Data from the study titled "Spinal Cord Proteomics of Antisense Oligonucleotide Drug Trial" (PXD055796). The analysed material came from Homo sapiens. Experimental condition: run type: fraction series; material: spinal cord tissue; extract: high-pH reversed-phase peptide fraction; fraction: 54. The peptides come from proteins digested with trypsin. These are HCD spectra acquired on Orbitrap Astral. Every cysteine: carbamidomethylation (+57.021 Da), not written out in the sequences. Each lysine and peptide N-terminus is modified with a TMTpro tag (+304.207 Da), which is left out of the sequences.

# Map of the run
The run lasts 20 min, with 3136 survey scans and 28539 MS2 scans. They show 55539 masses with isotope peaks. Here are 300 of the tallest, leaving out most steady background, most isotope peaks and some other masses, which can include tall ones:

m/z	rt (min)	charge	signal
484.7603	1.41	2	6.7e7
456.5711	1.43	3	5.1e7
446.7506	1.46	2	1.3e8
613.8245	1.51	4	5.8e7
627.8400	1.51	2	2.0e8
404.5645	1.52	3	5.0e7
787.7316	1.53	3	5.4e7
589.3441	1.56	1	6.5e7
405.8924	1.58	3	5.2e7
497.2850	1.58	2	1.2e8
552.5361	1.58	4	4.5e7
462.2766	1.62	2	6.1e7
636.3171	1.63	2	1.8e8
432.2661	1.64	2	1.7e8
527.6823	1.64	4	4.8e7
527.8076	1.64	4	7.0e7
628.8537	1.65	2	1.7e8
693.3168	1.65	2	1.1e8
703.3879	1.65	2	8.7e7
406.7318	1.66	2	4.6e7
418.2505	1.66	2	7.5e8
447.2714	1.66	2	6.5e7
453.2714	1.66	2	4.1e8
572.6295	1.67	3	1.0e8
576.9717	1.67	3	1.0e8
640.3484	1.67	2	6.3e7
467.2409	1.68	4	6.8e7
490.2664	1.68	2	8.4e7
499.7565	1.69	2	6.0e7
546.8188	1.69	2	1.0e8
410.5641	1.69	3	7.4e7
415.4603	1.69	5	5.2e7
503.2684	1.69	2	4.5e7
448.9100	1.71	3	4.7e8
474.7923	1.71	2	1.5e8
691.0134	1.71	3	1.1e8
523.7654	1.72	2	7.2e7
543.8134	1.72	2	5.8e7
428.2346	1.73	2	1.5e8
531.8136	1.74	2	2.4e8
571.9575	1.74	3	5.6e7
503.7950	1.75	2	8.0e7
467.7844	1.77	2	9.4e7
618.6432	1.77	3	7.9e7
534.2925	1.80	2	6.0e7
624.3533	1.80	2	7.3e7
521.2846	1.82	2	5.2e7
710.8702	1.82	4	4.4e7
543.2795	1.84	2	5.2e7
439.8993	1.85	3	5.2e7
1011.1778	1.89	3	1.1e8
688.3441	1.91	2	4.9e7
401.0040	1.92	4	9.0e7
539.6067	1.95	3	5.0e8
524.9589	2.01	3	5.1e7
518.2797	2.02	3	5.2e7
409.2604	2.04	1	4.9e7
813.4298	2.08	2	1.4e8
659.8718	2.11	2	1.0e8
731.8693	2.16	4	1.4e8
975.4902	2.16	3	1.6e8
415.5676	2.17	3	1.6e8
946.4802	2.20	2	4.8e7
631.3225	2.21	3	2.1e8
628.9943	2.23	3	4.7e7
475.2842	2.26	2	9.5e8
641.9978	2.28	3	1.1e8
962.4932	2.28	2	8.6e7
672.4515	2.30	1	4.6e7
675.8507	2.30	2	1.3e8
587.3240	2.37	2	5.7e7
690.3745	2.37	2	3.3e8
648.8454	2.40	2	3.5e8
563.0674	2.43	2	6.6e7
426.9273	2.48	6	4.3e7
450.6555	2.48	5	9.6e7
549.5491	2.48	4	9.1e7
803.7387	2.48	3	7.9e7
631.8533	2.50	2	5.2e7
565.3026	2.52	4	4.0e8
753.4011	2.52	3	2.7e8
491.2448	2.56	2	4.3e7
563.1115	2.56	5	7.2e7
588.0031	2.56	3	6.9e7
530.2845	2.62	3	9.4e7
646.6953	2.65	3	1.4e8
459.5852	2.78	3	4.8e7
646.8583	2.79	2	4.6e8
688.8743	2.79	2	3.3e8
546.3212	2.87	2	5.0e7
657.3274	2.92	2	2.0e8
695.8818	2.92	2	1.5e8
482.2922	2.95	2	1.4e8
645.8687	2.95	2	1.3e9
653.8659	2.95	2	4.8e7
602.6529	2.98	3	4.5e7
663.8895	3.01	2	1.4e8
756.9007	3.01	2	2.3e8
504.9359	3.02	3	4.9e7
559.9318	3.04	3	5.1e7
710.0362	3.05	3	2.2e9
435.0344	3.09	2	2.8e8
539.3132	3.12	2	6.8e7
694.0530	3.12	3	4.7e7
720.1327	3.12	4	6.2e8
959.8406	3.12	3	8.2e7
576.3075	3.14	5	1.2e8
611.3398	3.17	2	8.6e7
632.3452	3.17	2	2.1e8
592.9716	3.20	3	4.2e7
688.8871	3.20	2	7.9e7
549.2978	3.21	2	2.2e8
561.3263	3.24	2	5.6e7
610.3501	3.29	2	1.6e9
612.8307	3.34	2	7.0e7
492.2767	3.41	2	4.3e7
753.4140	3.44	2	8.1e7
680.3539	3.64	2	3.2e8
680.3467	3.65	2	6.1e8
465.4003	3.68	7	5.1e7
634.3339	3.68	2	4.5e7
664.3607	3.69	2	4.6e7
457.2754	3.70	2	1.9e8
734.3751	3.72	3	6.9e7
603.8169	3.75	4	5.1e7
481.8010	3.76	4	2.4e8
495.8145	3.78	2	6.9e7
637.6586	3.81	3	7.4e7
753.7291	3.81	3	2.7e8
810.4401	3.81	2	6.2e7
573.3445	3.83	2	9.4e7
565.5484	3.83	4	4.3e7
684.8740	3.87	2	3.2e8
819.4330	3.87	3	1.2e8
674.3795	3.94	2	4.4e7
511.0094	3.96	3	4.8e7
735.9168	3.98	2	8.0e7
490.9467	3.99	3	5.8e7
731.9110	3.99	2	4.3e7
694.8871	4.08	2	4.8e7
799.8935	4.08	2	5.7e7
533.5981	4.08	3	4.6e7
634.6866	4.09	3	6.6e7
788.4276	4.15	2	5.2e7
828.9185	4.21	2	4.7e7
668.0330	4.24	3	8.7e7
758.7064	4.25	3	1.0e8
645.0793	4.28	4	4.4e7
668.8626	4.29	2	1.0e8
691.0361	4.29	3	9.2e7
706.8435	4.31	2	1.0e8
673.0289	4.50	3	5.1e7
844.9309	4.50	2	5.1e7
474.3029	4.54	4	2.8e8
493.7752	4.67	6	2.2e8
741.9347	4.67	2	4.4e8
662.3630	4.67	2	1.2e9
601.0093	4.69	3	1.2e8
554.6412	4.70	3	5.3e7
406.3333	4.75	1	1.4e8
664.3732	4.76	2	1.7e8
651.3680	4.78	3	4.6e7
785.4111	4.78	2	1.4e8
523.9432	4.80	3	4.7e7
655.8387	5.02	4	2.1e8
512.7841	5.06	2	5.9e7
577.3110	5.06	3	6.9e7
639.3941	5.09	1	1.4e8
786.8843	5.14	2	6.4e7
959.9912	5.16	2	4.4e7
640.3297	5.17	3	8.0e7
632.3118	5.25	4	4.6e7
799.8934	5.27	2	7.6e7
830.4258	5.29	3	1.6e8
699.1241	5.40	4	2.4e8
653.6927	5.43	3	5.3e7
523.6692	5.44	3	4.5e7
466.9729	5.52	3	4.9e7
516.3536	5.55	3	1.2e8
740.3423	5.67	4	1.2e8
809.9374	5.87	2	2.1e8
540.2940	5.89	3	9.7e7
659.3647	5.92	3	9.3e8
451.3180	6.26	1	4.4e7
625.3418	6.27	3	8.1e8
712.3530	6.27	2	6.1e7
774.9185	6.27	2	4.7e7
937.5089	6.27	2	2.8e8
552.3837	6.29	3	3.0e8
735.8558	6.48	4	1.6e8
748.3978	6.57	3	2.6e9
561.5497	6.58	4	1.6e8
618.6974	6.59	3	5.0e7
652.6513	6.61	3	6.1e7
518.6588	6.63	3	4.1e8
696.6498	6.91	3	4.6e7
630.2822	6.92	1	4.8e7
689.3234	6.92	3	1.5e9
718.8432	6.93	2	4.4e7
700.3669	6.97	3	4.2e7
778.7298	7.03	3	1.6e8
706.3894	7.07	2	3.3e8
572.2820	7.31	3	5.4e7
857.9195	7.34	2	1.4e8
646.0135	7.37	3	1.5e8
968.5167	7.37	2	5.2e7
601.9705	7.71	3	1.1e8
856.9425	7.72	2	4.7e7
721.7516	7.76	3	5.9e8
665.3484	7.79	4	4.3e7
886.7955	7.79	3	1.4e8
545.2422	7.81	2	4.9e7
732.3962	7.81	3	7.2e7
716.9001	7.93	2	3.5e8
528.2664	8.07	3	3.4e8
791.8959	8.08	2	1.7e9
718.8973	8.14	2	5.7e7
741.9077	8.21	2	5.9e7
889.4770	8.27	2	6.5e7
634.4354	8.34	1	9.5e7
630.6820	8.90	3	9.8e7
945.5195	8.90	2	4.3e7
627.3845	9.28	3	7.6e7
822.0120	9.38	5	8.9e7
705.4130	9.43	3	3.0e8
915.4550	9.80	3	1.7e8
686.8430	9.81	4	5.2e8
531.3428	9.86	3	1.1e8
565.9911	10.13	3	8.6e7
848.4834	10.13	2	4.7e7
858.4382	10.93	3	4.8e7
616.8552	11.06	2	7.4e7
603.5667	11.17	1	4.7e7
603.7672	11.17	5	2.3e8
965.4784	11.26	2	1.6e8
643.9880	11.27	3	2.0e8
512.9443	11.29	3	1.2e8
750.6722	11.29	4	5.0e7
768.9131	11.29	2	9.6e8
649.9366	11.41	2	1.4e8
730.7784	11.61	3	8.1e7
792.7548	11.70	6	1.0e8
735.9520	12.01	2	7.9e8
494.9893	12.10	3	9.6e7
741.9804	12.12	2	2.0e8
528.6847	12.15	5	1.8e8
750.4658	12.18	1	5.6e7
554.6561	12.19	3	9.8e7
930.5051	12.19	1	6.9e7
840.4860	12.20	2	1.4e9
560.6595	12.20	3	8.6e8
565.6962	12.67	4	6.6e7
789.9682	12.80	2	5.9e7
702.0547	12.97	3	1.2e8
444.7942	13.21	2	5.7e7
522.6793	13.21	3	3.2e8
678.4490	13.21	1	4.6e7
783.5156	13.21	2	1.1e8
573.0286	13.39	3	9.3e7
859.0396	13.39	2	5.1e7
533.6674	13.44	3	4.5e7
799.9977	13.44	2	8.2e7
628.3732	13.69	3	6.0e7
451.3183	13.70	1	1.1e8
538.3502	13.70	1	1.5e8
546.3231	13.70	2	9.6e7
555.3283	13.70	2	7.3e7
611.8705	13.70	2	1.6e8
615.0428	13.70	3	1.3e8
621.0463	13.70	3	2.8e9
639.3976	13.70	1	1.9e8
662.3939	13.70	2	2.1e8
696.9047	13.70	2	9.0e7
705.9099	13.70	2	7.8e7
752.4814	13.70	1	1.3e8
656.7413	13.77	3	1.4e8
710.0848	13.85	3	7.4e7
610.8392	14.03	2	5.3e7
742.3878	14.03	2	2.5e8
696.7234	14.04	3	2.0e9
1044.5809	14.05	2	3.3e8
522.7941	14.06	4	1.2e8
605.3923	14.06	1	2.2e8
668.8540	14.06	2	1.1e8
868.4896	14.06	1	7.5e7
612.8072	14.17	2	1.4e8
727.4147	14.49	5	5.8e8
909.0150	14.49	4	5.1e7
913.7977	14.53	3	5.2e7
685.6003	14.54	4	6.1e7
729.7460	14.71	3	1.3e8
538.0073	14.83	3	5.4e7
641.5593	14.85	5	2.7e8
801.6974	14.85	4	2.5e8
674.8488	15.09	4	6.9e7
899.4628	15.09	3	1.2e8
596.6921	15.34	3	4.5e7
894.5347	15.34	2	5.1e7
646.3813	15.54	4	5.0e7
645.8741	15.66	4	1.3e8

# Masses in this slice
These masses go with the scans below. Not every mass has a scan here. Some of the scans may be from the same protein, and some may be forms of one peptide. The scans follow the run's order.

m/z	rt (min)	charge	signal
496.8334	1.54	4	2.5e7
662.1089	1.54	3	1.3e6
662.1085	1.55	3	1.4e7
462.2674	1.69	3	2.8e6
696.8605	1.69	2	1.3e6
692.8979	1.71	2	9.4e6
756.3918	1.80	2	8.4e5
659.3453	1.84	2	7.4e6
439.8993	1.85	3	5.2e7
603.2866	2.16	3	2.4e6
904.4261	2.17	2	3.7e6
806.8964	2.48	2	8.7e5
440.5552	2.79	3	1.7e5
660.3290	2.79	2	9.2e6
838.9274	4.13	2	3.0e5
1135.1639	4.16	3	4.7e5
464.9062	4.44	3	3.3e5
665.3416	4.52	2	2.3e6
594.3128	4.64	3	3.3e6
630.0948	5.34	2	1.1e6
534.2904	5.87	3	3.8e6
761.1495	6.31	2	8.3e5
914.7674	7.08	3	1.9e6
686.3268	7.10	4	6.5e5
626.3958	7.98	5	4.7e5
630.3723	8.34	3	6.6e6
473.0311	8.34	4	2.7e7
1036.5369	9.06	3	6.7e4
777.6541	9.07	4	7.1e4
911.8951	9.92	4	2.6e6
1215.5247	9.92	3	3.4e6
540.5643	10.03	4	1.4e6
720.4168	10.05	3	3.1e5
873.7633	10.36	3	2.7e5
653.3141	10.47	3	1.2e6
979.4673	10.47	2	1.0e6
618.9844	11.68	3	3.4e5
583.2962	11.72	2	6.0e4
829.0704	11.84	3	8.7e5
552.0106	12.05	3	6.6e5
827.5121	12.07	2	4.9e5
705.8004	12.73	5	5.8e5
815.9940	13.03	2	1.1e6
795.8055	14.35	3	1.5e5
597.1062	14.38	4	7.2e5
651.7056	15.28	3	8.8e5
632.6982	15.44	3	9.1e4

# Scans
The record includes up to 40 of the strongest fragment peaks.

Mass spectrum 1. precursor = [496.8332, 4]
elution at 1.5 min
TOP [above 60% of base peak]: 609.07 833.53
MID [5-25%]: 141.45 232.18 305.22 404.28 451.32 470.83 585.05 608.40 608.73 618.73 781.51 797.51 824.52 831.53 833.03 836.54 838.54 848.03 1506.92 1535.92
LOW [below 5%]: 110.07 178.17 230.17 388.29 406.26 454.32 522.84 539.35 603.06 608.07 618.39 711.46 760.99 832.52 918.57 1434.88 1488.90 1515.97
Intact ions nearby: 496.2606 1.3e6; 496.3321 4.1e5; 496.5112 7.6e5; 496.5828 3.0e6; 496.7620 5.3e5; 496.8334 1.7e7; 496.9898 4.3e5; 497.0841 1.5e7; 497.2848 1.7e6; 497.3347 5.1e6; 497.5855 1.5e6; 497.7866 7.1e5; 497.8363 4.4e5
Match: VKAHGKK - 0.90
From: Hemoglobin subunit beta (HBB, P68871) (or a close relative)
Fragment ions: 110.07 [immonium H] | 305.22 [intact tag] | 404.28 [b1] | 451.32 [y1] | 454.32 [b3^2] | 470.83 [y3^2] | 522.84 [b4^2] | 539.35 [y4^2]

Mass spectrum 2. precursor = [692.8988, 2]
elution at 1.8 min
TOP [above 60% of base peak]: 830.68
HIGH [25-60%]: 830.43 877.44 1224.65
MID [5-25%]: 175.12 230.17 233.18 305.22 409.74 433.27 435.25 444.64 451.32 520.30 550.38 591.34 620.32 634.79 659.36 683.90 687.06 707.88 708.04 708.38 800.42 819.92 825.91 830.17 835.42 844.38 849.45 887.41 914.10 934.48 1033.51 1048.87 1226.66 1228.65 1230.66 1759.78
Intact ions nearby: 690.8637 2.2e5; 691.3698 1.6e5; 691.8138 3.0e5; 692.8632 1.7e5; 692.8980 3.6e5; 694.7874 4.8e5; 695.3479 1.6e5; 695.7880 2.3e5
Match: QSAEDVK - 0.95
From: Laminin subunit beta-1 (LAMB1, P07942)
Fragment ions: 305.22 [intact tag] | 433.27 [b1] | 451.32 [y1] | 520.30 [b2] | 550.38 [y2] | 591.34 [b3] | 683.90 [p-H2O^2] | 835.42 [b5] | 934.48 [b6]

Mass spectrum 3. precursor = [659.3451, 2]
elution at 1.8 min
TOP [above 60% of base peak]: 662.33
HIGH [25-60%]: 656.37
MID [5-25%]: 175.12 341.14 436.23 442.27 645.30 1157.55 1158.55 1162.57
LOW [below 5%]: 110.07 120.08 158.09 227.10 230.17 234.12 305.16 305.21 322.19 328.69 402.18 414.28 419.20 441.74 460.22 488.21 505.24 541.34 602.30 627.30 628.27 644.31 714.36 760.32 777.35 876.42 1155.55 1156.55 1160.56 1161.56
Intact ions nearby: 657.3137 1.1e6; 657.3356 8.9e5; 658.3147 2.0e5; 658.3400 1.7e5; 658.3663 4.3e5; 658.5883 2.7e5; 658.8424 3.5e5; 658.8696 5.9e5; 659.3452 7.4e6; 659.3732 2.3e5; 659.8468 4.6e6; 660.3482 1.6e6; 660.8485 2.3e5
Match: HVDPENFR - 0.99
From: Hemoglobin subunit beta (HBB, P68871) (or a close relative)
Fragment ions: 110.07 [immonium H] | 120.08 [immonium F] | 158.09 [y1-NH3] | 175.12 [y1] | 227.10 [PE internal] | 305.16 [y2-NH3] | 305.21 [intact tag] | 322.19 [y2] | 341.14 [PEN internal] | 414.28 [a1] | 419.20 [y3-NH3] | 436.23 [y3] | 441.74 [b5^2] | 442.27 [b1] | 488.21 [PENF internal] | 541.34 [b2] | 644.31 [y5-H2O] | 645.30 [y5-NH3] | 656.37 [b3] | 662.33 [y5] | 760.32 [y6-NH3] | 777.35 [y6] | 876.42 [y7]

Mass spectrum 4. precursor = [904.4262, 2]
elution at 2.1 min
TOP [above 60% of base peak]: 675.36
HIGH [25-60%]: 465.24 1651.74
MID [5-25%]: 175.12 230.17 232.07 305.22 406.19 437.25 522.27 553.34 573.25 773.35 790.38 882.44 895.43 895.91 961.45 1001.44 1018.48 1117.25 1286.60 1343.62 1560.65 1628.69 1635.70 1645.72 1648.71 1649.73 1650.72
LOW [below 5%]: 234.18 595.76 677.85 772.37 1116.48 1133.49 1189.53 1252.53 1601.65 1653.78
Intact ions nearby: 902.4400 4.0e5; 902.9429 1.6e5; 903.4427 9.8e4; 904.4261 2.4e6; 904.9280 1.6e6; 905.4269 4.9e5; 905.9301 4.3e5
Match: CGPGNNGGDGLVCAR - 0.99
From: NAD(P)H-hydrate epimerase (NAXE, Q8NCW5)
Fragment ions: 175.12 [y1] | 232.07 [CA internal] | 305.22 [intact tag] | 406.19 [y3] | 437.25 [a1] | 465.24 [b1] | 522.27 [b2] | 675.36 [y6] | 772.37 [b5-H2O] | 773.35 [b5-NH3] | 790.38 [b5] | 895.43 [p-H2O^2] | 895.91 [p-NH3^2] | 961.45 [b7] | 1001.44 [b8-NH3] | 1018.48 [b8] | 1116.48 [b9-NH3] | 1133.49 [b9] | 1189.53 [y12] | 1286.60 [y13] | 1343.62 [y14]

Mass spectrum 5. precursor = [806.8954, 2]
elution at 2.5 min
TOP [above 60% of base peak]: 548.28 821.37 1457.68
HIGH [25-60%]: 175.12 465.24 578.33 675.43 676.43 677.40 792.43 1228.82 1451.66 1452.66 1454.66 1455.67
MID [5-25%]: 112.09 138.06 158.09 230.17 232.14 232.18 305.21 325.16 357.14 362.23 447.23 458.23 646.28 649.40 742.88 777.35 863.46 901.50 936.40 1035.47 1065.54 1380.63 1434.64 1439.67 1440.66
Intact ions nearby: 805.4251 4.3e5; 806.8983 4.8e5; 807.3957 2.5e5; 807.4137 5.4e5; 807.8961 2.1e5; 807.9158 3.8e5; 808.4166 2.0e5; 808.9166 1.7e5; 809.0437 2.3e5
Match: CLVDASDTSQGR - 0.99
From: NAD(+) hydrolase SARM1 (SARM1, Q6SZW1)
Fragment ions: 112.09 [immonium R-NH3] | 158.09 [y1-NH3] | 175.12 [y1] | 232.14 [y2] | 305.21 [intact tag] | 447.23 [y4] | 465.24 [b1] | 548.28 [y5] | 578.33 [b2] | 646.28 [y6-NH3] | 649.40 [a3] | 677.40 [b3] | 792.43 [b4] | 821.37 [y8] | 863.46 [b5] | 936.40 [y9] | 1035.47 [y10]

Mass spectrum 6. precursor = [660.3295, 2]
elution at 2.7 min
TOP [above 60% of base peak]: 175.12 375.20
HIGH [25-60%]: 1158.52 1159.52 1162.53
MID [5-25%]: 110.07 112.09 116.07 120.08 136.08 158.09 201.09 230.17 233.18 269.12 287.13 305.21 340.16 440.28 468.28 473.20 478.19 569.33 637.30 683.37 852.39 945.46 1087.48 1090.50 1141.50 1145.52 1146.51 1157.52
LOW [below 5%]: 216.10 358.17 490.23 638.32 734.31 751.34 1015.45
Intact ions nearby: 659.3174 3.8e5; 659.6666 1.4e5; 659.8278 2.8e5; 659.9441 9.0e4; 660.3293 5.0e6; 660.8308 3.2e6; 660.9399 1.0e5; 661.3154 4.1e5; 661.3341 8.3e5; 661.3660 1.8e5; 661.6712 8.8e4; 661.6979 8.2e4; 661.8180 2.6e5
Match: YTNFDAER - 0.99
From: Annexin A2 (ANXA2, P07355) (or a close relative)
Fragment ions: 112.09 [immonium R-NH3] | 120.08 [immonium F] | 136.08 [immonium Y] | 158.09 [y1-NH3] | 175.12 [y1] | 201.09 [AE internal] | 216.10 [TN internal] | 287.13 [y2-NH3] | 305.21 [intact tag] | 358.17 [y3-NH3] | 375.20 [y3] | 440.28 [a1] | 468.28 [b1] | 473.20 [y4-NH3] | 478.19 [TNFD internal] | 490.23 [y4] | 569.33 [b2] | 637.30 [y5] | 683.37 [b3] | 734.31 [y6-NH3] | 751.34 [y6] | 852.39 [y7] | 945.46 [b5]

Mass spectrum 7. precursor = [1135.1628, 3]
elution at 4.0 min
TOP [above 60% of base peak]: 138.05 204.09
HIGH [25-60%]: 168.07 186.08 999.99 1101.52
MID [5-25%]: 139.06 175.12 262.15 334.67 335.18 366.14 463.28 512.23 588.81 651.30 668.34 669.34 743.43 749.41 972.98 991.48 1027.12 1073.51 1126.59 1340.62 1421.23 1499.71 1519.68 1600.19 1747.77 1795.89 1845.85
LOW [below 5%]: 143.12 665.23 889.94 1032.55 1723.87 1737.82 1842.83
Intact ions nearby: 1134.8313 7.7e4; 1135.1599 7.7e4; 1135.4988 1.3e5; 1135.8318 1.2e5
Match: FENQTGFPPPDSR with an N-glycan of about 1607 Da, composition not settled, taking the precursor as the M+1 isotope peak - 0.90
From: Versican core protein (VCAN, P13611)
Fragment ions: 138.05 [ox HexNAc fragment] | 168.07 [ox HexNAc-2H2O] | 175.12 [y1] | 186.08 [ox HexNAc-H2O] | 204.09 [ox HexNAc] | 262.15 [y2] | 334.67 [y6^2] | 366.14 [ox HexHexNAc] | 651.30 [y6-NH3] | 668.34 [y6] | 999.99 [Y1^2] | 1101.52 [y10] | 1795.89 [Y0]

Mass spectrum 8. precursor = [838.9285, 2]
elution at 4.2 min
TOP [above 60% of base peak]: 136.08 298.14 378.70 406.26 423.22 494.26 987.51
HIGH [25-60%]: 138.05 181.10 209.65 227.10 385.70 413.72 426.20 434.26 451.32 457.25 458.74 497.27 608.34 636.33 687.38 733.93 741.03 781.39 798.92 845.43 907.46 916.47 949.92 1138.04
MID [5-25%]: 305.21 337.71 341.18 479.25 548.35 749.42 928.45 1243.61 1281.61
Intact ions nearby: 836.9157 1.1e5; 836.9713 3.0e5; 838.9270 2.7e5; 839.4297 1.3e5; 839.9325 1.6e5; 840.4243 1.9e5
Match: no reliable match

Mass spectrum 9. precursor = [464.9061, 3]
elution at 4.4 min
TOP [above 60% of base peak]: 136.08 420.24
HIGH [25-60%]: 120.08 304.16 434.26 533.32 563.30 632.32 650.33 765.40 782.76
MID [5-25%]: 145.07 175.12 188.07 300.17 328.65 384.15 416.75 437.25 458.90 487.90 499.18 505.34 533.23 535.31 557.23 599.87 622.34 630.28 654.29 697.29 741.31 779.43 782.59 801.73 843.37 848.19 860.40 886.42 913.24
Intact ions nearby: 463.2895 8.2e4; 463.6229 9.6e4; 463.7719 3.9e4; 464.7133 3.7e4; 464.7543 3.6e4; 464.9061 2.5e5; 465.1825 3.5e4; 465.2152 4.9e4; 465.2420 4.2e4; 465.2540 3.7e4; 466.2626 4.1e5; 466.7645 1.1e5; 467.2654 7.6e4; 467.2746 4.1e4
Match: DIFT(-18.01)PNDER - 0.85 / anything else - 0.15
From: Exocyst complex component 1 (EXOC1, Q9NV70)
Fragment ions: 120.08 [immonium F] | 175.12 [y1] | 304.16 [y2] | 420.24 [b1] | 458.90 [p-H2O^3] | 533.23 [y4] | 533.32 [b2] | 630.28 [y5] | 843.37 [y7-NH3]

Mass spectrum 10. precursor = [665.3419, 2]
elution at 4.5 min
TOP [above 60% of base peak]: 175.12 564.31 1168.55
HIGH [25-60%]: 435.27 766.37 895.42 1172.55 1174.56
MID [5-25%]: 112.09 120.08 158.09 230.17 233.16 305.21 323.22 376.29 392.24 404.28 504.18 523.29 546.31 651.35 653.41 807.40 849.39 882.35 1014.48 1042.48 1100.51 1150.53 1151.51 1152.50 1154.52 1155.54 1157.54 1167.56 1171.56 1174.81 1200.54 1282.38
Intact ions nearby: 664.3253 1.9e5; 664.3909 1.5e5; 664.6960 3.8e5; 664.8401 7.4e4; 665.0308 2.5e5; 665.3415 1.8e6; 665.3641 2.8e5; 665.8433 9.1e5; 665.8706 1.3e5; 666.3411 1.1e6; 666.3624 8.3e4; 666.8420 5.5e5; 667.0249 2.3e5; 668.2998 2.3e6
Match: SMQDEFIR - 0.99
From: Exocyst complex component 1 (EXOC1, Q9NV70)
Fragment ions: 112.09 [immonium R-NH3] | 120.08 [immonium F] | 158.09 [y1-NH3] | 175.12 [y1] | 305.21 [intact tag] | 392.24 [b1] | 435.27 [y3] | 504.18 [MQDE internal] | 523.29 [b2] | 546.31 [y4-H2O] | 564.31 [y4] | 651.35 [b3] | 766.37 [b4] | 807.40 [y6] | 895.42 [b5] | 1014.48 [a6] | 1042.48 [b6]

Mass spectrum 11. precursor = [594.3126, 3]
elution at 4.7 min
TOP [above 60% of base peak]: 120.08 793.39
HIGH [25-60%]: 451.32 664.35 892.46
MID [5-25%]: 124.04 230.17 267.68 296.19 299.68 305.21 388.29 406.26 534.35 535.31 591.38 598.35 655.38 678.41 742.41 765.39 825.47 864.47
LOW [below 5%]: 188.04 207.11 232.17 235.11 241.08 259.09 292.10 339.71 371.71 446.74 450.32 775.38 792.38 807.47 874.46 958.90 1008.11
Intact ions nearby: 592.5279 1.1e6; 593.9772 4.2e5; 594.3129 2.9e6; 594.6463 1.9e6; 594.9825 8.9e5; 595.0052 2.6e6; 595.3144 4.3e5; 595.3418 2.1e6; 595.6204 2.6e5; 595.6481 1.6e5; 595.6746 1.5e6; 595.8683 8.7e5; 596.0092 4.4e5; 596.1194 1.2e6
Match: TEEEVFSGM(+15.99)K - 0.99
From: Versican core protein (VCAN, P13611)
Fragment ions: 120.08 [immonium F] | 207.11 [FS-CO internal] | 235.11 [FS internal] | 241.08 [EE-H2O internal] | 259.09 [EE internal] | 267.68 [y2-CH4SO^2] | 299.68 [y2^2] | 305.21 [intact tag] | 339.71 [y4-CH4SO^2] | 371.71 [y4^2] | 406.26 [b1] | 451.32 [y1] | 534.35 [y2-CH4SO] | 535.31 [b2] | 591.38 [y3-CH4SO] | 598.35 [y2] | 655.38 [y3] | 664.35 [b3] | 678.41 [y4-CH4SO] | 742.41 [y4] | 765.39 [a4] | 775.38 [b4-H2O] | 793.39 [b4] | 825.47 [y5-CH4SO] | 874.46 [b5-H2O] | 892.46 [b5]

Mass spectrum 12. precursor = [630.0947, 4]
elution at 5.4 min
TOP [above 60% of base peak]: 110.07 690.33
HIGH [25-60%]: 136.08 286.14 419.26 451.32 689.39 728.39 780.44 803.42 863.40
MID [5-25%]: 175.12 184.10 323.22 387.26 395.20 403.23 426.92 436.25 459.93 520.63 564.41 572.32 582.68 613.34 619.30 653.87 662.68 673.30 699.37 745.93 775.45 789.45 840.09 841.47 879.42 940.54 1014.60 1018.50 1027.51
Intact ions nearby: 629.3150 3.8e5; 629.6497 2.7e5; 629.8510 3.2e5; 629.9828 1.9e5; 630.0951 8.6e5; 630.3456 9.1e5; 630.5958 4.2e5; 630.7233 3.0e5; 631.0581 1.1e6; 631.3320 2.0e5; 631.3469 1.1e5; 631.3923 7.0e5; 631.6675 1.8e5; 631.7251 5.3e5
Match: not identified

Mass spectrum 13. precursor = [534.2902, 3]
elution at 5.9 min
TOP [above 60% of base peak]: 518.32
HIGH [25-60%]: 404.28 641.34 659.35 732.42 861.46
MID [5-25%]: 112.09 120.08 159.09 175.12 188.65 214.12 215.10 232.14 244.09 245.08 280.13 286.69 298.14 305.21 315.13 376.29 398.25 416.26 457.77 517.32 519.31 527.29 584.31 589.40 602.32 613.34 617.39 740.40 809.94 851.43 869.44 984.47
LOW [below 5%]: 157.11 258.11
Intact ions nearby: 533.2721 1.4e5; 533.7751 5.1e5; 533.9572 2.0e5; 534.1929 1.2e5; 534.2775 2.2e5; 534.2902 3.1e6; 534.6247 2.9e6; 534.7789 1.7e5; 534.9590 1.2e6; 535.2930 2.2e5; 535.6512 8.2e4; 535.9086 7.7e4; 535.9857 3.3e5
Match: no reliable match

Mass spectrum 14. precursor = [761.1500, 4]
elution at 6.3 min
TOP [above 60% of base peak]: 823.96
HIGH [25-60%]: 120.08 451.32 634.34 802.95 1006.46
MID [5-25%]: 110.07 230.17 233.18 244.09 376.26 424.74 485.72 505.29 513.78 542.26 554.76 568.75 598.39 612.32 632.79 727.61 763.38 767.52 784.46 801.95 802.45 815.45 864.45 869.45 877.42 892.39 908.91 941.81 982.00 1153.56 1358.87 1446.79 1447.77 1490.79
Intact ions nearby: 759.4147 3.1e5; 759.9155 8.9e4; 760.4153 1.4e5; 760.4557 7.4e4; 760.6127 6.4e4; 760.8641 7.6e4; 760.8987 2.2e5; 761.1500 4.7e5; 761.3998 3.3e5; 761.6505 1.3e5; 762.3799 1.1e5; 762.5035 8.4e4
Match: AEEENEFQIPGRTRPSSDQ(+0.98)LK as its M+1 isotope - 0.80 / anything else - 0.20
From: Spartin (SPART, Q8N0X7), if the peptide is right
Fragment ions: 120.08 [immonium F] | 244.09 [EN internal] | 376.26 [b1] | 451.32 [y1] | 505.29 [b2] | 634.34 [b3] | 763.38 [b4] | 815.45 [y12-NH3^2] | 823.96 [y12^2] | 877.42 [b5] | 1006.46 [b6]

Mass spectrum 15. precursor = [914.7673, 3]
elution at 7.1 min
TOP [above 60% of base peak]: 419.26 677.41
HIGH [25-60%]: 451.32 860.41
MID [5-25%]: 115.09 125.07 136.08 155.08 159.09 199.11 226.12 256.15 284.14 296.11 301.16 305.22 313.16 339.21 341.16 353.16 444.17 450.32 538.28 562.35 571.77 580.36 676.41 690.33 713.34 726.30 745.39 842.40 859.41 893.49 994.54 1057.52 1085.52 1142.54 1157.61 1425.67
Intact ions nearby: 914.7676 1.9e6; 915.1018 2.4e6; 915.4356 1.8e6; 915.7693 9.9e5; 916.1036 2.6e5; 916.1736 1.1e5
Match: NPDNDPQGPWCYTTDPEK - 0.99
From: Plasminogen (PLG, P00747)
Fragment ions: 136.08 [immonium Y] | 155.08 [GP internal] | 159.09 [immonium W] | 226.12 [PQ internal] | 256.15 [PW-CO internal] | 284.14 [PW internal] | 305.22 [intact tag] | 339.21 [y3^2] | 341.16 [GPW internal] | 419.26 [b1] | 444.17 [PWC internal] | 451.32 [y1] | 562.35 [y2-H2O] | 580.36 [y2] | 677.41 [y3] | 726.30 [PQGPWC internal] | 745.39 [b4] | 842.40 [b5-H2O] | 860.41 [b5] | 893.49 [y5] | 994.54 [y6] | 1057.52 [a7] | 1085.52 [b7] | 1142.54 [b8] | 1157.61 [y7] | 1425.67 [b10]

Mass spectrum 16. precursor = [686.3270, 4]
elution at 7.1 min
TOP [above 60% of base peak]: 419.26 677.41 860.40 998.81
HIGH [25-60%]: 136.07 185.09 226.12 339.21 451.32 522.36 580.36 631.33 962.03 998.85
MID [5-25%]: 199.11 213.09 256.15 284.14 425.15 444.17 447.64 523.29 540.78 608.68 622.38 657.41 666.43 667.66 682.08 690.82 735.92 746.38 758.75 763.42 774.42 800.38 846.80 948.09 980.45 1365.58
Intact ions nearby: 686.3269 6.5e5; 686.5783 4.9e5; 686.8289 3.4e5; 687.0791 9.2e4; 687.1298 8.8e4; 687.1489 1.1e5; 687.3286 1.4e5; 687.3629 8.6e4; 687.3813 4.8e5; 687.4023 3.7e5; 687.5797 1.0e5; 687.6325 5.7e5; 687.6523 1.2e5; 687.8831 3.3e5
Same neutral mass as scan 15, at another charge and at about the same time. Recurring here: scan 15's b1, b5, y1, y2, y3 and y3^2.
Match: NPDNDPQGPWCYTTDPEK - 0.90
From: Plasminogen (PLG, P00747)
Fragment ions: 136.07 [immonium Y] | 185.09 [PD-CO internal] | 213.09 [PD internal] | 226.12 [PQ internal] | 339.21 [y3^2] | 419.26 [b1] | 425.15 [CYT internal] | 444.17 [PWC internal] | 451.32 [y1] | 580.36 [y2] | 631.33 [b3] | 677.41 [y3] | 682.08 [p-NH3^4] | 774.42 [y4-H2O] | 860.40 [b5]

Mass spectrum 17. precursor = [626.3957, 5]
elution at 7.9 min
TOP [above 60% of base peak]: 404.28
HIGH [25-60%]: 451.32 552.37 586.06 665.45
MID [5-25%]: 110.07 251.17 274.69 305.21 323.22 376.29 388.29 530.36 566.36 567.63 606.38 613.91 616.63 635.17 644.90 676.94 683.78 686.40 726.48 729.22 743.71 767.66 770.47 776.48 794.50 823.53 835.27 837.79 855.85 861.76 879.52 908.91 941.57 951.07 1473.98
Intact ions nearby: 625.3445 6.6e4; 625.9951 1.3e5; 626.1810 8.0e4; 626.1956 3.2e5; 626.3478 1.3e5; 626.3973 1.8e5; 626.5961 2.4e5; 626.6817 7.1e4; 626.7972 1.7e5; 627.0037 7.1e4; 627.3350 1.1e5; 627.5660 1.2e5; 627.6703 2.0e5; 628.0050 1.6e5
Match: VPPPVKPKPPVHFEITK as its M+1 isotope - 0.99
From: Rho GTPase-activating protein 35 (ARHGAP35, Q9NRY4)
Fragment ions: 110.07 [immonium H] | 305.21 [intact tag] | 376.29 [a1] | 404.28 [b1] | 451.32 [y1] | 530.36 [KP internal] | 552.37 [y2] | 586.06 [b8^3] | 613.91 [b6^2] | 665.45 [y3] | 683.78 [b11^3] | 686.40 [y9^2] | 726.48 [PPVK internal] | 776.48 [y4-H2O] | 794.50 [b5] | 823.53 [PPPVK internal] | 941.57 [y5] | 951.07 [y11^2]

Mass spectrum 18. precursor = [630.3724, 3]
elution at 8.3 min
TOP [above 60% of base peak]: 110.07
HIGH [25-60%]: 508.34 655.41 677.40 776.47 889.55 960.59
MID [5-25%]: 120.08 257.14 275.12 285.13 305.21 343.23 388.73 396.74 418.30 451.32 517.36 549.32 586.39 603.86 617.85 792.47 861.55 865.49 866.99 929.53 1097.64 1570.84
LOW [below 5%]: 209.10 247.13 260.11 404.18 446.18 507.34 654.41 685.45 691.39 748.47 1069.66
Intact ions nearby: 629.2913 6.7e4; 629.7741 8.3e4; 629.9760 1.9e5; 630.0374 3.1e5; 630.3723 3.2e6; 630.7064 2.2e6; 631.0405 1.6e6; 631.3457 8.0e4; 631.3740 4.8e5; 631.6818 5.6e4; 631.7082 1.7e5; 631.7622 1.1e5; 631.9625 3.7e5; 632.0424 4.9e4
Match: LVCVLAHHFGK - 0.99
From: Hemoglobin subunit beta (HBB, P68871) (or a close relative)
Fragment ions: 110.07 [immonium H] | 120.08 [immonium F] | 209.10 [AH internal] | 247.13 [HH-CO internal] | 257.14 [HF-CO internal] | 275.12 [HH internal] | 285.13 [HF internal] | 305.21 [intact tag] | 396.74 [y4^2] | 418.30 [b1] | 451.32 [y1] | 508.34 [y2] | 517.36 [b2] | 549.32 [b7^2] | 617.85 [b8^2] | 655.41 [y3] | 677.40 [b3] | 691.39 [b9^2] | 748.47 [a4] | 776.47 [b4] | 792.47 [y4] | 861.55 [a5] | 889.55 [b5] | 929.53 [y5] | 960.59 [b6] | 1097.64 [b7]

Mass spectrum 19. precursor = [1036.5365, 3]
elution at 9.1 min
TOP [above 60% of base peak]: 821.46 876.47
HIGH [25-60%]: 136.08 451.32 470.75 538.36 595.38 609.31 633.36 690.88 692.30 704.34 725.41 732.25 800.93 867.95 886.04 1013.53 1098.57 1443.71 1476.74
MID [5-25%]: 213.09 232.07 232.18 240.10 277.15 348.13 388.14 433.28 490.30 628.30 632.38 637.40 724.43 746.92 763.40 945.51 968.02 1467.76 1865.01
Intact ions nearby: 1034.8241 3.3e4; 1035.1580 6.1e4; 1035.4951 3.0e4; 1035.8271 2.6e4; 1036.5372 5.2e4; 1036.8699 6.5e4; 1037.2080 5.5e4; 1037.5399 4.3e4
Match: DKEEVNGIEEICFDPEGSK - 0.90
From: Activating transcription factor 7-interacting protein 1 (ATF7IP, Q6VMQ6)
Fragment ions: 451.32 [y1] | 538.36 [y2] | 595.38 [y3] | 690.88 [b7^2] | 724.43 [y4] | 821.46 [y5] | 867.95 [b10-NH3^2] | 876.47 [b10^2] | 1865.01 [b11]

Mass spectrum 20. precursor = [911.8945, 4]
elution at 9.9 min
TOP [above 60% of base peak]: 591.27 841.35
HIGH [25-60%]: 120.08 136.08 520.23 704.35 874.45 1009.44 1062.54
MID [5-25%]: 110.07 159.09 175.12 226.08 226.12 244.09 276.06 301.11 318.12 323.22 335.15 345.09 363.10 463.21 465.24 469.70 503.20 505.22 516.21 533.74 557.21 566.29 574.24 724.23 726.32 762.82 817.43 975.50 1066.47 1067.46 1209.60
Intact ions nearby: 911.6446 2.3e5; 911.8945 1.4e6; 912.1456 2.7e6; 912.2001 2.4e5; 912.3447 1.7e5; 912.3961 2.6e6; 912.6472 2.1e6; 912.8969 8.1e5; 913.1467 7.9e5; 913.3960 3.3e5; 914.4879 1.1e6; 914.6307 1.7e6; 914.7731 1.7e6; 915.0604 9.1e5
Match: CTCDPAGSQNEGICDSYTDFSTGLIAGQCR - 0.99
From: Laminin subunit beta-1 (LAMB1, P07942)
Fragment ions: 120.08 [immonium F] | 136.08 [immonium Y] | 175.12 [y1] | 226.08 [NE-H2O internal] | 226.12 [PAG internal] | 244.09 [NE internal] | 276.06 [CD internal] | 301.11 [NEG internal] | 318.12 [y2-NH3] | 335.15 [y2] | 345.09 [CDS-H2O internal] | 363.10 [CDS internal] | 463.21 [y3] | 465.24 [b1] | 503.20 [y4-NH3] | 520.23 [y4] | 566.29 [b2] | 574.24 [y5-NH3] | 591.27 [y5] | 704.35 [y6] | 726.32 [b3] | 817.43 [y7] | 841.35 [b4] | 874.45 [y8] | 975.50 [y9] | 1009.44 [b6] | 1062.54 [y10] | 1066.47 [b7] | 1209.60 [y11]

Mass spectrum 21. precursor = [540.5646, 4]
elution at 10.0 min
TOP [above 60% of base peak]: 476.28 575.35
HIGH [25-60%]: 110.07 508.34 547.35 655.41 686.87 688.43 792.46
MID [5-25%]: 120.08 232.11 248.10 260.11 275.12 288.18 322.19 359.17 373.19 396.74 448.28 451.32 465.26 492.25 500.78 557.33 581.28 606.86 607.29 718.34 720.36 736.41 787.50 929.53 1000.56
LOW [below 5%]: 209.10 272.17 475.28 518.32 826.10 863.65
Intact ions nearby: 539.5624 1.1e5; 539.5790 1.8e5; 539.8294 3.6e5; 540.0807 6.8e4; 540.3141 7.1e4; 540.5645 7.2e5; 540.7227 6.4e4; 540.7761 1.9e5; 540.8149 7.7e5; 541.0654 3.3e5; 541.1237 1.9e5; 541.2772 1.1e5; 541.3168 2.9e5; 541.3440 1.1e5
Relative to scan 18, this peptide measures about 270.13 Da heavier. The peaks in common include that scan's y1, y2, y3, y4, y4^2 and y5. Shifted by that mass: scan 18's b1 to 688.43 (b4 here), b2 to 787.50 (b5 here).
Match: GNVLVCVLAHHFGK - 0.99
From: Hemoglobin subunit beta (HBB, P68871) (or a close relative)
Fragment ions: 110.07 [immonium H] | 120.08 [immonium F] | 209.10 [AH internal] | 232.11 [VC-CO internal] | 260.11 [VC internal] | 275.12 [HH internal] | 322.19 [LAH internal] | 359.17 [VCV internal] | 373.19 [LVC internal] | 396.74 [y4^2] | 448.28 [a2] | 451.32 [y1] | 465.26 [y5^2] | 476.28 [b2] | 500.78 [y6^2] | 508.34 [y2] | 547.35 [a3] | 557.33 [y7^2] | 575.35 [b3] | 606.86 [y8^2] | 655.41 [y3] | 686.87 [y9^2] | 688.43 [b4] | 736.41 [y10^2] | 787.50 [b5] | 792.46 [y4] | 929.53 [y5] | 1000.56 [y6]

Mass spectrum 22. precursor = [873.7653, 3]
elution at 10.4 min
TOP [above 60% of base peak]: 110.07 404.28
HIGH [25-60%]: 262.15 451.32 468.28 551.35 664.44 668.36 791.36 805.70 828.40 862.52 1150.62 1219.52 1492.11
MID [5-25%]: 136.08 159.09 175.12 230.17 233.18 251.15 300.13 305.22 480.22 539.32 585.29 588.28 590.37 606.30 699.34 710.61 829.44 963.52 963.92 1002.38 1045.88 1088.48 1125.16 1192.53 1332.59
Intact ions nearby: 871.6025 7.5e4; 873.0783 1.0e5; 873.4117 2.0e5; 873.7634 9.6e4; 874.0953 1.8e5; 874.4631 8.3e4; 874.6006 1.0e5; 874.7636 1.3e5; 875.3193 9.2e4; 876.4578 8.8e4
Match: YAECMEMLHEAQEELK - 0.99
From: Trafficking kinesin-binding protein 1 (TRAK1, Q9UPV9)
Fragment ions: 110.07 [immonium H] | 136.08 [immonium Y] | 451.32 [y1] | 468.28 [b1] | 539.32 [b2] | 668.36 [b3] | 828.40 [b4] | 963.92 [b13^2] | 1088.48 [b6] | 1150.62 [y7] | 1219.52 [b7] | 1332.59 [b8]

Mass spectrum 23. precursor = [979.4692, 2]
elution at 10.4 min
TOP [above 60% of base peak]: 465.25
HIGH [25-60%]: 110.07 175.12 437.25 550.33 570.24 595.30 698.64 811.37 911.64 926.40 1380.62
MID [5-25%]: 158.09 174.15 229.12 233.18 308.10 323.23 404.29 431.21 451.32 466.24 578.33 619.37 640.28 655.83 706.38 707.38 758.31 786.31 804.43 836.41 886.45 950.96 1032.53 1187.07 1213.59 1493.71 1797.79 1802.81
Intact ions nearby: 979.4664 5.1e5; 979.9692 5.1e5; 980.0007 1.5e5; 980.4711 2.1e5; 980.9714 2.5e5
Match: CIPEIDDSEFCIR - 0.99
From: Proteasome assembly chaperone 2 (PSMG2, Q969U7)
Fragment ions: 158.09 [y1-NH3] | 175.12 [y1] | 229.12 [ID internal] | 308.10 [FC internal] | 431.21 [y3-NH3] | 437.25 [a1] | 465.25 [b1] | 550.33 [a2] | 570.24 [PEIDD internal] | 578.33 [b2] | 595.30 [y4] | 804.43 [b4] | 811.37 [y6] | 926.40 [y7] | 1032.53 [b6] | 1380.62 [y11] | 1493.71 [y12]

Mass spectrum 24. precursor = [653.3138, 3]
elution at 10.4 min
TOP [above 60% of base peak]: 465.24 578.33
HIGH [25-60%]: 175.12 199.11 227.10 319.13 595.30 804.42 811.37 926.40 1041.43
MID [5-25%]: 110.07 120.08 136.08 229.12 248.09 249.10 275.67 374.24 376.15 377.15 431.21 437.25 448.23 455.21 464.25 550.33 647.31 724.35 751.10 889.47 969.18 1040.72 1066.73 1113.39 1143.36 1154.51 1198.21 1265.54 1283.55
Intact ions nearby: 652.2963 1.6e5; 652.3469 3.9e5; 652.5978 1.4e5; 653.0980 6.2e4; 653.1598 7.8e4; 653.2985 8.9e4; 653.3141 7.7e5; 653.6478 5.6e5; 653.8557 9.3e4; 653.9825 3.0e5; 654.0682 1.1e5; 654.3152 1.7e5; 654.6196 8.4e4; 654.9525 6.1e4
The same neutral mass as scan 23, at another charge and at about the same time. Recurring here: that scan's b1, b2, b4, y1, y4, y6 and y7.
Match: CIPEIDDSEFCIR - 0.99
From: Proteasome assembly chaperone 2 (PSMG2, Q969U7)
Fragment ions: 120.08 [immonium F] | 175.12 [y1] | 199.11 [PE-CO internal] | 227.10 [PE internal] | 229.12 [ID internal] | 431.21 [y3-NH3] | 437.25 [a1] | 448.23 [y3] | 455.21 [PEID internal] | 465.24 [b1] | 550.33 [a2] | 578.33 [b2] | 595.30 [y4] | 647.31 [p-H2O^3] | 724.35 [y5] | 804.42 [b4] | 811.37 [y6] | 926.40 [y7] | 1041.43 [y8] | 1154.51 [y9] | 1265.54 [y10-H2O] | 1283.55 [y10]

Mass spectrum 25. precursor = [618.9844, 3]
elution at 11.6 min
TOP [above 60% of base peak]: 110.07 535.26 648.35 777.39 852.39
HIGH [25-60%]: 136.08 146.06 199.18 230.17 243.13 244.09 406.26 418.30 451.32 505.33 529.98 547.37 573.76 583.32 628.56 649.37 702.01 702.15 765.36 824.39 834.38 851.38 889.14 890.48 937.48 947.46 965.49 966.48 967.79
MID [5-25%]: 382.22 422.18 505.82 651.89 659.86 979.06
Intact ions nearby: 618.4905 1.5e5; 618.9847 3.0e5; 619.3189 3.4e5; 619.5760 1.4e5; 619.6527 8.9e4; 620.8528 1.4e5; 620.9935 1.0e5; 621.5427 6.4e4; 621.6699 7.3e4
Match: TDEDSLIEIICSR - 0.99
From: Annexin A2 (ANXA2, P07355) (or a close relative)
Fragment ions: 243.13 [IE internal] | 406.26 [b1] | 422.18 [y3] | 535.26 [y4] | 648.35 [y5] | 765.36 [b4] | 777.39 [y6] | 824.39 [a5] | 834.38 [b5-H2O] | 852.39 [b5] | 890.48 [y7] | 947.46 [b6-H2O]

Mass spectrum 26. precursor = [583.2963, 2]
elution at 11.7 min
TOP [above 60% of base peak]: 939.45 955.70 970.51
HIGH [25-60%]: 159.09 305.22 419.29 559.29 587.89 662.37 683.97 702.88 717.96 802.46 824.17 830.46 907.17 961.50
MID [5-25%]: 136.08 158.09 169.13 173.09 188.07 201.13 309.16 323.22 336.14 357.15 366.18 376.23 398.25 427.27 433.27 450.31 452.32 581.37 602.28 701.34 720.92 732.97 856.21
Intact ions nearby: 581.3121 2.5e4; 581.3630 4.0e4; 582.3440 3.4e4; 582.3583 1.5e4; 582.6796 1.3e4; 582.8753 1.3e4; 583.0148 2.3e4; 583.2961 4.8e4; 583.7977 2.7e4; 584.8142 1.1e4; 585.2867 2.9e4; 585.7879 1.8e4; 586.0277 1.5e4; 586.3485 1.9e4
Match: LEDPAMW - 0.80 / anything else - 0.20
From: Pro-neuropeptide Y (NPY, P01303), if the peptide is right
Fragment ions: 159.09 [immonium W] | 305.22 [intact tag] | 336.14 [y2] | 662.37 [b3] | 802.46 [a5] | 830.46 [b5] | 961.50 [b6]

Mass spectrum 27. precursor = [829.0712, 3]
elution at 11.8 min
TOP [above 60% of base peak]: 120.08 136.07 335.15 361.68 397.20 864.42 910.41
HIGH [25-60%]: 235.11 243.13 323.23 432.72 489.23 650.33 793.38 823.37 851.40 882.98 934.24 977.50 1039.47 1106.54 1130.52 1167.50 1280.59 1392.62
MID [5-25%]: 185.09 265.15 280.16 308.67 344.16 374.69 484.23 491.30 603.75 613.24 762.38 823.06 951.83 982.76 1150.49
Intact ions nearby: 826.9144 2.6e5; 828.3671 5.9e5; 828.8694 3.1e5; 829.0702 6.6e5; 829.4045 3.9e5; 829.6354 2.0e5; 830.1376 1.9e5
Match: ECQAALEVLQESPLYDCR - 0.99
From: GDNF family receptor alpha-2 (GFRA2, O00451)
Fragment ions: 136.07 [immonium Y] | 185.09 [SP internal] | 243.13 [LE internal] | 335.15 [y2] | 489.23 [PLYD internal] | 613.24 [y4] | 793.38 [b4] | 823.06 [p-H2O^3] | 823.37 [y6] | 864.42 [b5] | 910.41 [y7] | 977.50 [b6] | 1039.47 [y8] | 1106.54 [b7] | 1150.49 [y9-NH3] | 1167.50 [y9] | 1280.59 [y10]

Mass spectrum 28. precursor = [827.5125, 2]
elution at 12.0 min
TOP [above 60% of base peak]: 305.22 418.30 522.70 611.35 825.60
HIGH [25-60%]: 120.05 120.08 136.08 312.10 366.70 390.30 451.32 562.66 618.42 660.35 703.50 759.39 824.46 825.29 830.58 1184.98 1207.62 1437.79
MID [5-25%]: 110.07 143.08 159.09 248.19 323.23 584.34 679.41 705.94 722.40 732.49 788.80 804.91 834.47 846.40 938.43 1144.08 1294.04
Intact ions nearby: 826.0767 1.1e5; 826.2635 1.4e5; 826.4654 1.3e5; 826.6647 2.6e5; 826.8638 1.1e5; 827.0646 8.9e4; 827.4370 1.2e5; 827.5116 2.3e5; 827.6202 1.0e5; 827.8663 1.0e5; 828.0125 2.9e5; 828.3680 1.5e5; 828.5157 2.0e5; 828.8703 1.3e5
Match: LLSIVNVCK - 0.99
From: Exocyst complex component 1 (EXOC1, Q9NV70)
Fragment ions: 305.22 [intact tag] | 390.30 [a1] | 418.30 [b1] | 451.32 [y1] | 611.35 [y2] | 618.42 [b3] | 824.46 [y4] | 830.58 [b5]

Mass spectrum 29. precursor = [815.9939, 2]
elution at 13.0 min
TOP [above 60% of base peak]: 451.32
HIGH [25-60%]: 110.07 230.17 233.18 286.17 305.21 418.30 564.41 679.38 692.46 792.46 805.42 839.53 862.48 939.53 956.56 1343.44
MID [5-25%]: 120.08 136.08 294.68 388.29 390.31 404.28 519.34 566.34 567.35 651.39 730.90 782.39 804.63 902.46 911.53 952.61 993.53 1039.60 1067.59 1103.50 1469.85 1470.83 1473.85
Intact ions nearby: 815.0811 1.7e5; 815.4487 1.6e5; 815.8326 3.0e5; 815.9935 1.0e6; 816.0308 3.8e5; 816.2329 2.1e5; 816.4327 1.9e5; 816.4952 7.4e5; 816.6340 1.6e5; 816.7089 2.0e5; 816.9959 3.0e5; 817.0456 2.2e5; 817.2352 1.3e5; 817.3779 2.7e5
Match: LTCLFQIK - 0.99
From: Ubiquitin-protein ligase E3C (UBE3C, Q15386)
Fragment ions: 120.08 [immonium F] | 305.21 [intact tag] | 390.31 [a1] | 418.30 [b1] | 451.32 [y1] | 519.34 [b2] | 564.41 [y2] | 651.39 [a3] | 679.38 [b3] | 692.46 [y3] | 792.46 [b4] | 839.53 [y4] | 911.53 [a5] | 939.53 [b5] | 952.61 [y5] | 1067.59 [b6]

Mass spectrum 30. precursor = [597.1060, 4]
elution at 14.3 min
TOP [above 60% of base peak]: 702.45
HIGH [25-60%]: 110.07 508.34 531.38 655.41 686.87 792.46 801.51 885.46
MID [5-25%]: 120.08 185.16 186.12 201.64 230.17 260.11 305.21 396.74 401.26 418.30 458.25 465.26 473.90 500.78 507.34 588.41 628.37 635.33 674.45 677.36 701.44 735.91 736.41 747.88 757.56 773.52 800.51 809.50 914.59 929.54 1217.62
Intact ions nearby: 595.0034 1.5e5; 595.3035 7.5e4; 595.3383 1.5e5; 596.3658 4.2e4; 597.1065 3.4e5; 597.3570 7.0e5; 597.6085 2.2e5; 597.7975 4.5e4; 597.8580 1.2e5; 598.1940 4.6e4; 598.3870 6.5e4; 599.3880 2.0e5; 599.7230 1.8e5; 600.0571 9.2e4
Compared with scan 21, this peptide measures about 226.17 Da heavier. Recurring here: that scan's y2, y3, y4, y4^2, y5^2, y6^2, y9^2 and y10^2. Shifted by that mass: scan 21's b2 to 702.45 (b4 here), b3 to 801.51 (b5 here), b4 to 914.59 (b6 here).
Match: LLGNVLVCVLAHHFGK - 0.99
From: Hemoglobin subunit beta (HBB, P68871) (or a close relative)
Fragment ions: 110.07 [immonium H] | 120.08 [immonium F] | 260.11 [VC internal] | 305.21 [intact tag] | 396.74 [y4^2] | 418.30 [b1] | 458.25 [y9^3] | 465.26 [y5^2] | 500.78 [y6^2] | 508.34 [y2] | 531.38 [b2] | 588.41 [b3] | 655.41 [y3] | 674.45 [a4] | 686.87 [y9^2] | 702.45 [b4] | 736.41 [y10^2] | 773.52 [a5] | 792.46 [y4] | 801.51 [b5] | 914.59 [b6]

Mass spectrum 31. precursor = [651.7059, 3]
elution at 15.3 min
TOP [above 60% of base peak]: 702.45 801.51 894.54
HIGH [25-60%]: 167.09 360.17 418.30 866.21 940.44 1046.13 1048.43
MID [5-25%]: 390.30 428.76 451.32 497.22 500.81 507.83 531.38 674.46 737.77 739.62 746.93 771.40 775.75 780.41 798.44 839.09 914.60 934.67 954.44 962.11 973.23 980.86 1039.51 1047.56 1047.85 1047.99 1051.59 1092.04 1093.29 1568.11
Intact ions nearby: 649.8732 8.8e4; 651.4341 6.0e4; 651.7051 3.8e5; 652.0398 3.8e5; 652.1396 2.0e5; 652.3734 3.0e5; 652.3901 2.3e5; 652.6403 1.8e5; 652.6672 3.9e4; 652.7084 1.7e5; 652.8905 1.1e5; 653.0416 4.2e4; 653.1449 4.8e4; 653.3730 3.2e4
Relative to scan 30, the neutral mass is about 432.30 Da lighter. Recurring here: that scan's b1, b2, b4, b5 and b6. Shifted by that mass: that scan's y4 to 360.17 (y3 here).
Match: LLGNVLVCVLAHHFG - 0.99
From: Hemoglobin subunit beta (HBB, P68871) (or a close relative)
Fragment ions: 360.17 [y3] | 390.30 [a1] | 418.30 [b1] | 497.22 [y4] | 531.38 [b2] | 674.46 [a4] | 702.45 [b4] | 780.41 [y7] | 801.51 [b5] | 914.60 [b6] | 940.44 [y8] | 1039.51 [y9]

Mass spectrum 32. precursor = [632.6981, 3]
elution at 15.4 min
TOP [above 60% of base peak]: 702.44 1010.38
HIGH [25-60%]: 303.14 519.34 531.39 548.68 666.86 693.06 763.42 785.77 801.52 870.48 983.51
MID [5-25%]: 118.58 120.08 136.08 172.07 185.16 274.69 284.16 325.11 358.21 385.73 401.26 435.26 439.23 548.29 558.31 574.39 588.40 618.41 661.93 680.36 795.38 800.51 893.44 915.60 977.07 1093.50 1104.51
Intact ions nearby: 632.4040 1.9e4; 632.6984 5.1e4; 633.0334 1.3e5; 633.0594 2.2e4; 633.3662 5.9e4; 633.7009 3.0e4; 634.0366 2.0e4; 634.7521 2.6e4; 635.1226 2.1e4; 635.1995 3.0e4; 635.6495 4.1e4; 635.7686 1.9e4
Match: LLGNVLVCVLAHHF - 0.40 / anything else - 0.60
From: Hemoglobin subunit beta (HBB, P68871) (or a close relative), if the peptide is right
Fragment ions: 120.08 [immonium F] | 303.14 [y2] | 548.29 [y9^2] | 588.40 [b3] | 702.44 [b4] | 801.52 [b5]

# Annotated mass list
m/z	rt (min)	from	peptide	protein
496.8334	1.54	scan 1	VKAHGKK	HBB (or a close relative)
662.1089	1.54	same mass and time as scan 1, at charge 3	VKAHGKK	HBB (or a close relative)
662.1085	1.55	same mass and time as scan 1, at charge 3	VKAHGKK	HBB (or a close relative)
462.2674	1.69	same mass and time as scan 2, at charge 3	QSAEDVK	LAMB1
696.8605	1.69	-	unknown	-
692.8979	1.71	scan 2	QSAEDVK	LAMB1
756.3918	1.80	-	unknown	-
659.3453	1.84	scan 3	HVDPENFR	HBB (or a close relative)
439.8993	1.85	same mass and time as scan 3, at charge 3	HVDPENFR	HBB (or a close relative)
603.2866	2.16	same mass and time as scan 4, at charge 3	CGPGNNGGDGLVCAR	NAXE
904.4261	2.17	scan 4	CGPGNNGGDGLVCAR	NAXE
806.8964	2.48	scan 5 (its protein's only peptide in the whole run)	CLVDASDTSQGR	SARM1 (rests on one peptide)
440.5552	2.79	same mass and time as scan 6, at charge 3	YTNFDAER	ANXA2 (or a close relative)
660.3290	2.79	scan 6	YTNFDAER	ANXA2 (or a close relative)
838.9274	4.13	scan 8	unknown	-
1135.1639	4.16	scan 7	FENQTGFPPPDSR carrying about 1607 Da of N-glycan of unsettled composition, taking the precursor as the M+1 isotope peak	VCAN
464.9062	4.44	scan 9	DIFT(-18.01)PNDER	EXOC1
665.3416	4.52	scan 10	SMQDEFIR	EXOC1
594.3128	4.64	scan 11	TEEEVFSGM(+15.99)K	VCAN
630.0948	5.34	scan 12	unknown	-
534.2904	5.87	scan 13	unknown	-
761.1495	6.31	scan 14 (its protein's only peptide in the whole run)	AEEENEFQIPGRTRPSSDQ(+0.98)LK as its M+1 isotope (uncertain)	SPART, if the peptide is right (rests on one peptide)
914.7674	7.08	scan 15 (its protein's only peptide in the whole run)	NPDNDPQGPWCYTTDPEK	PLG (rests on one peptide)
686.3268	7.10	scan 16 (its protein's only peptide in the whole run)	NPDNDPQGPWCYTTDPEK	PLG (rests on one peptide)
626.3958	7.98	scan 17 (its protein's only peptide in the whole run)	VPPPVKPKPPVHFEITK as its M+1 isotope	ARHGAP35 (rests on one peptide)
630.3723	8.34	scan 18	LVCVLAHHFGK	HBB (or a close relative)
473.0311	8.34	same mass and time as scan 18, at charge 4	LVCVLAHHFGK	HBB (or a close relative)
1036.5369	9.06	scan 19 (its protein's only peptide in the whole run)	DKEEVNGIEEICFDPEGSK	ATF7IP (rests on one peptide)
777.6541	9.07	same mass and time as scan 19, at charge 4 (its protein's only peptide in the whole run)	DKEEVNGIEEICFDPEGSK	ATF7IP (rests on one peptide)
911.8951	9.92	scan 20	CTCDPAGSQNEGICDSYTDFSTGLIAGQCR	LAMB1
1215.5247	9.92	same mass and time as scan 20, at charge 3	CTCDPAGSQNEGICDSYTDFSTGLIAGQCR	LAMB1
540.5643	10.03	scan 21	GNVLVCVLAHHFGK	HBB (or a close relative)
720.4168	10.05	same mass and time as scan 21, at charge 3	GNVLVCVLAHHFGK	HBB (or a close relative)
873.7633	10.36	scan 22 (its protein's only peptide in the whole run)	YAECMEMLHEAQEELK	TRAK1 (rests on one peptide)
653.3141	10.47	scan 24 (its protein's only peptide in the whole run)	CIPEIDDSEFCIR	PSMG2 (rests on one peptide)
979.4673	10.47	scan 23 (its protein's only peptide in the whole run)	CIPEIDDSEFCIR	PSMG2 (rests on one peptide)
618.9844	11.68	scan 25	TDEDSLIEIICSR	ANXA2 (or a close relative)
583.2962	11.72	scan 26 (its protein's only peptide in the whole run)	LEDPAMW (uncertain)	NPY, if the peptide is right (rests on one peptide)
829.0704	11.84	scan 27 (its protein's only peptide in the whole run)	ECQAALEVLQESPLYDCR	GFRA2 (rests on one peptide)
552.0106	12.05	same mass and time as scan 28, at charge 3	LLSIVNVCK	EXOC1
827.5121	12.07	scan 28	LLSIVNVCK	EXOC1
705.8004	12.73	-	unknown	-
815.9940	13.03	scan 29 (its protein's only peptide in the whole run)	LTCLFQIK	UBE3C (rests on one peptide)
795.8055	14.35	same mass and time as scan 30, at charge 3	LLGNVLVCVLAHHFGK	HBB (or a close relative)
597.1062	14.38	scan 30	LLGNVLVCVLAHHFGK	HBB (or a close relative)
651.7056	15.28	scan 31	LLGNVLVCVLAHHFG	HBB (or a close relative)
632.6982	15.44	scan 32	LLGNVLVCVLAHHF (only a guess)	HBB (or a close relative), if the peptide is right

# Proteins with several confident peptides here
- Scans 1, 3, 18, 21, 30 and 31: 6 peptides of Hemoglobin subunit beta (HBB, P68871). These scans cover residues 61-67 and 98-121 of its 147 residues. 2 of the peptides could also come from a close relative. Scan 32 may belong here too.
- Scans 2 and 20: 2 peptides of Laminin subunit beta-1 (LAMB1, P07942). These scans cover residues 398-427 and 1681-1687 of its 1786 residues.
- Scans 6 and 25: 2 peptides of Annexin A2 (ANXA2, P07355). These scans cover residues 30-37 and 123-135 of its 339 residues. Each could also come from a close relative.
- Scans 7 and 11: 2 peptides of Versican core protein (VCAN, P13611). These scans cover residues 328-340 and 716-725 of its 3396 residues.
- Scans 9, 10 and 28: 3 peptides of Exocyst complex component 1 (EXOC1, Q9NV70). These scans cover residues 11-28 and 849-856 of its 894 residues.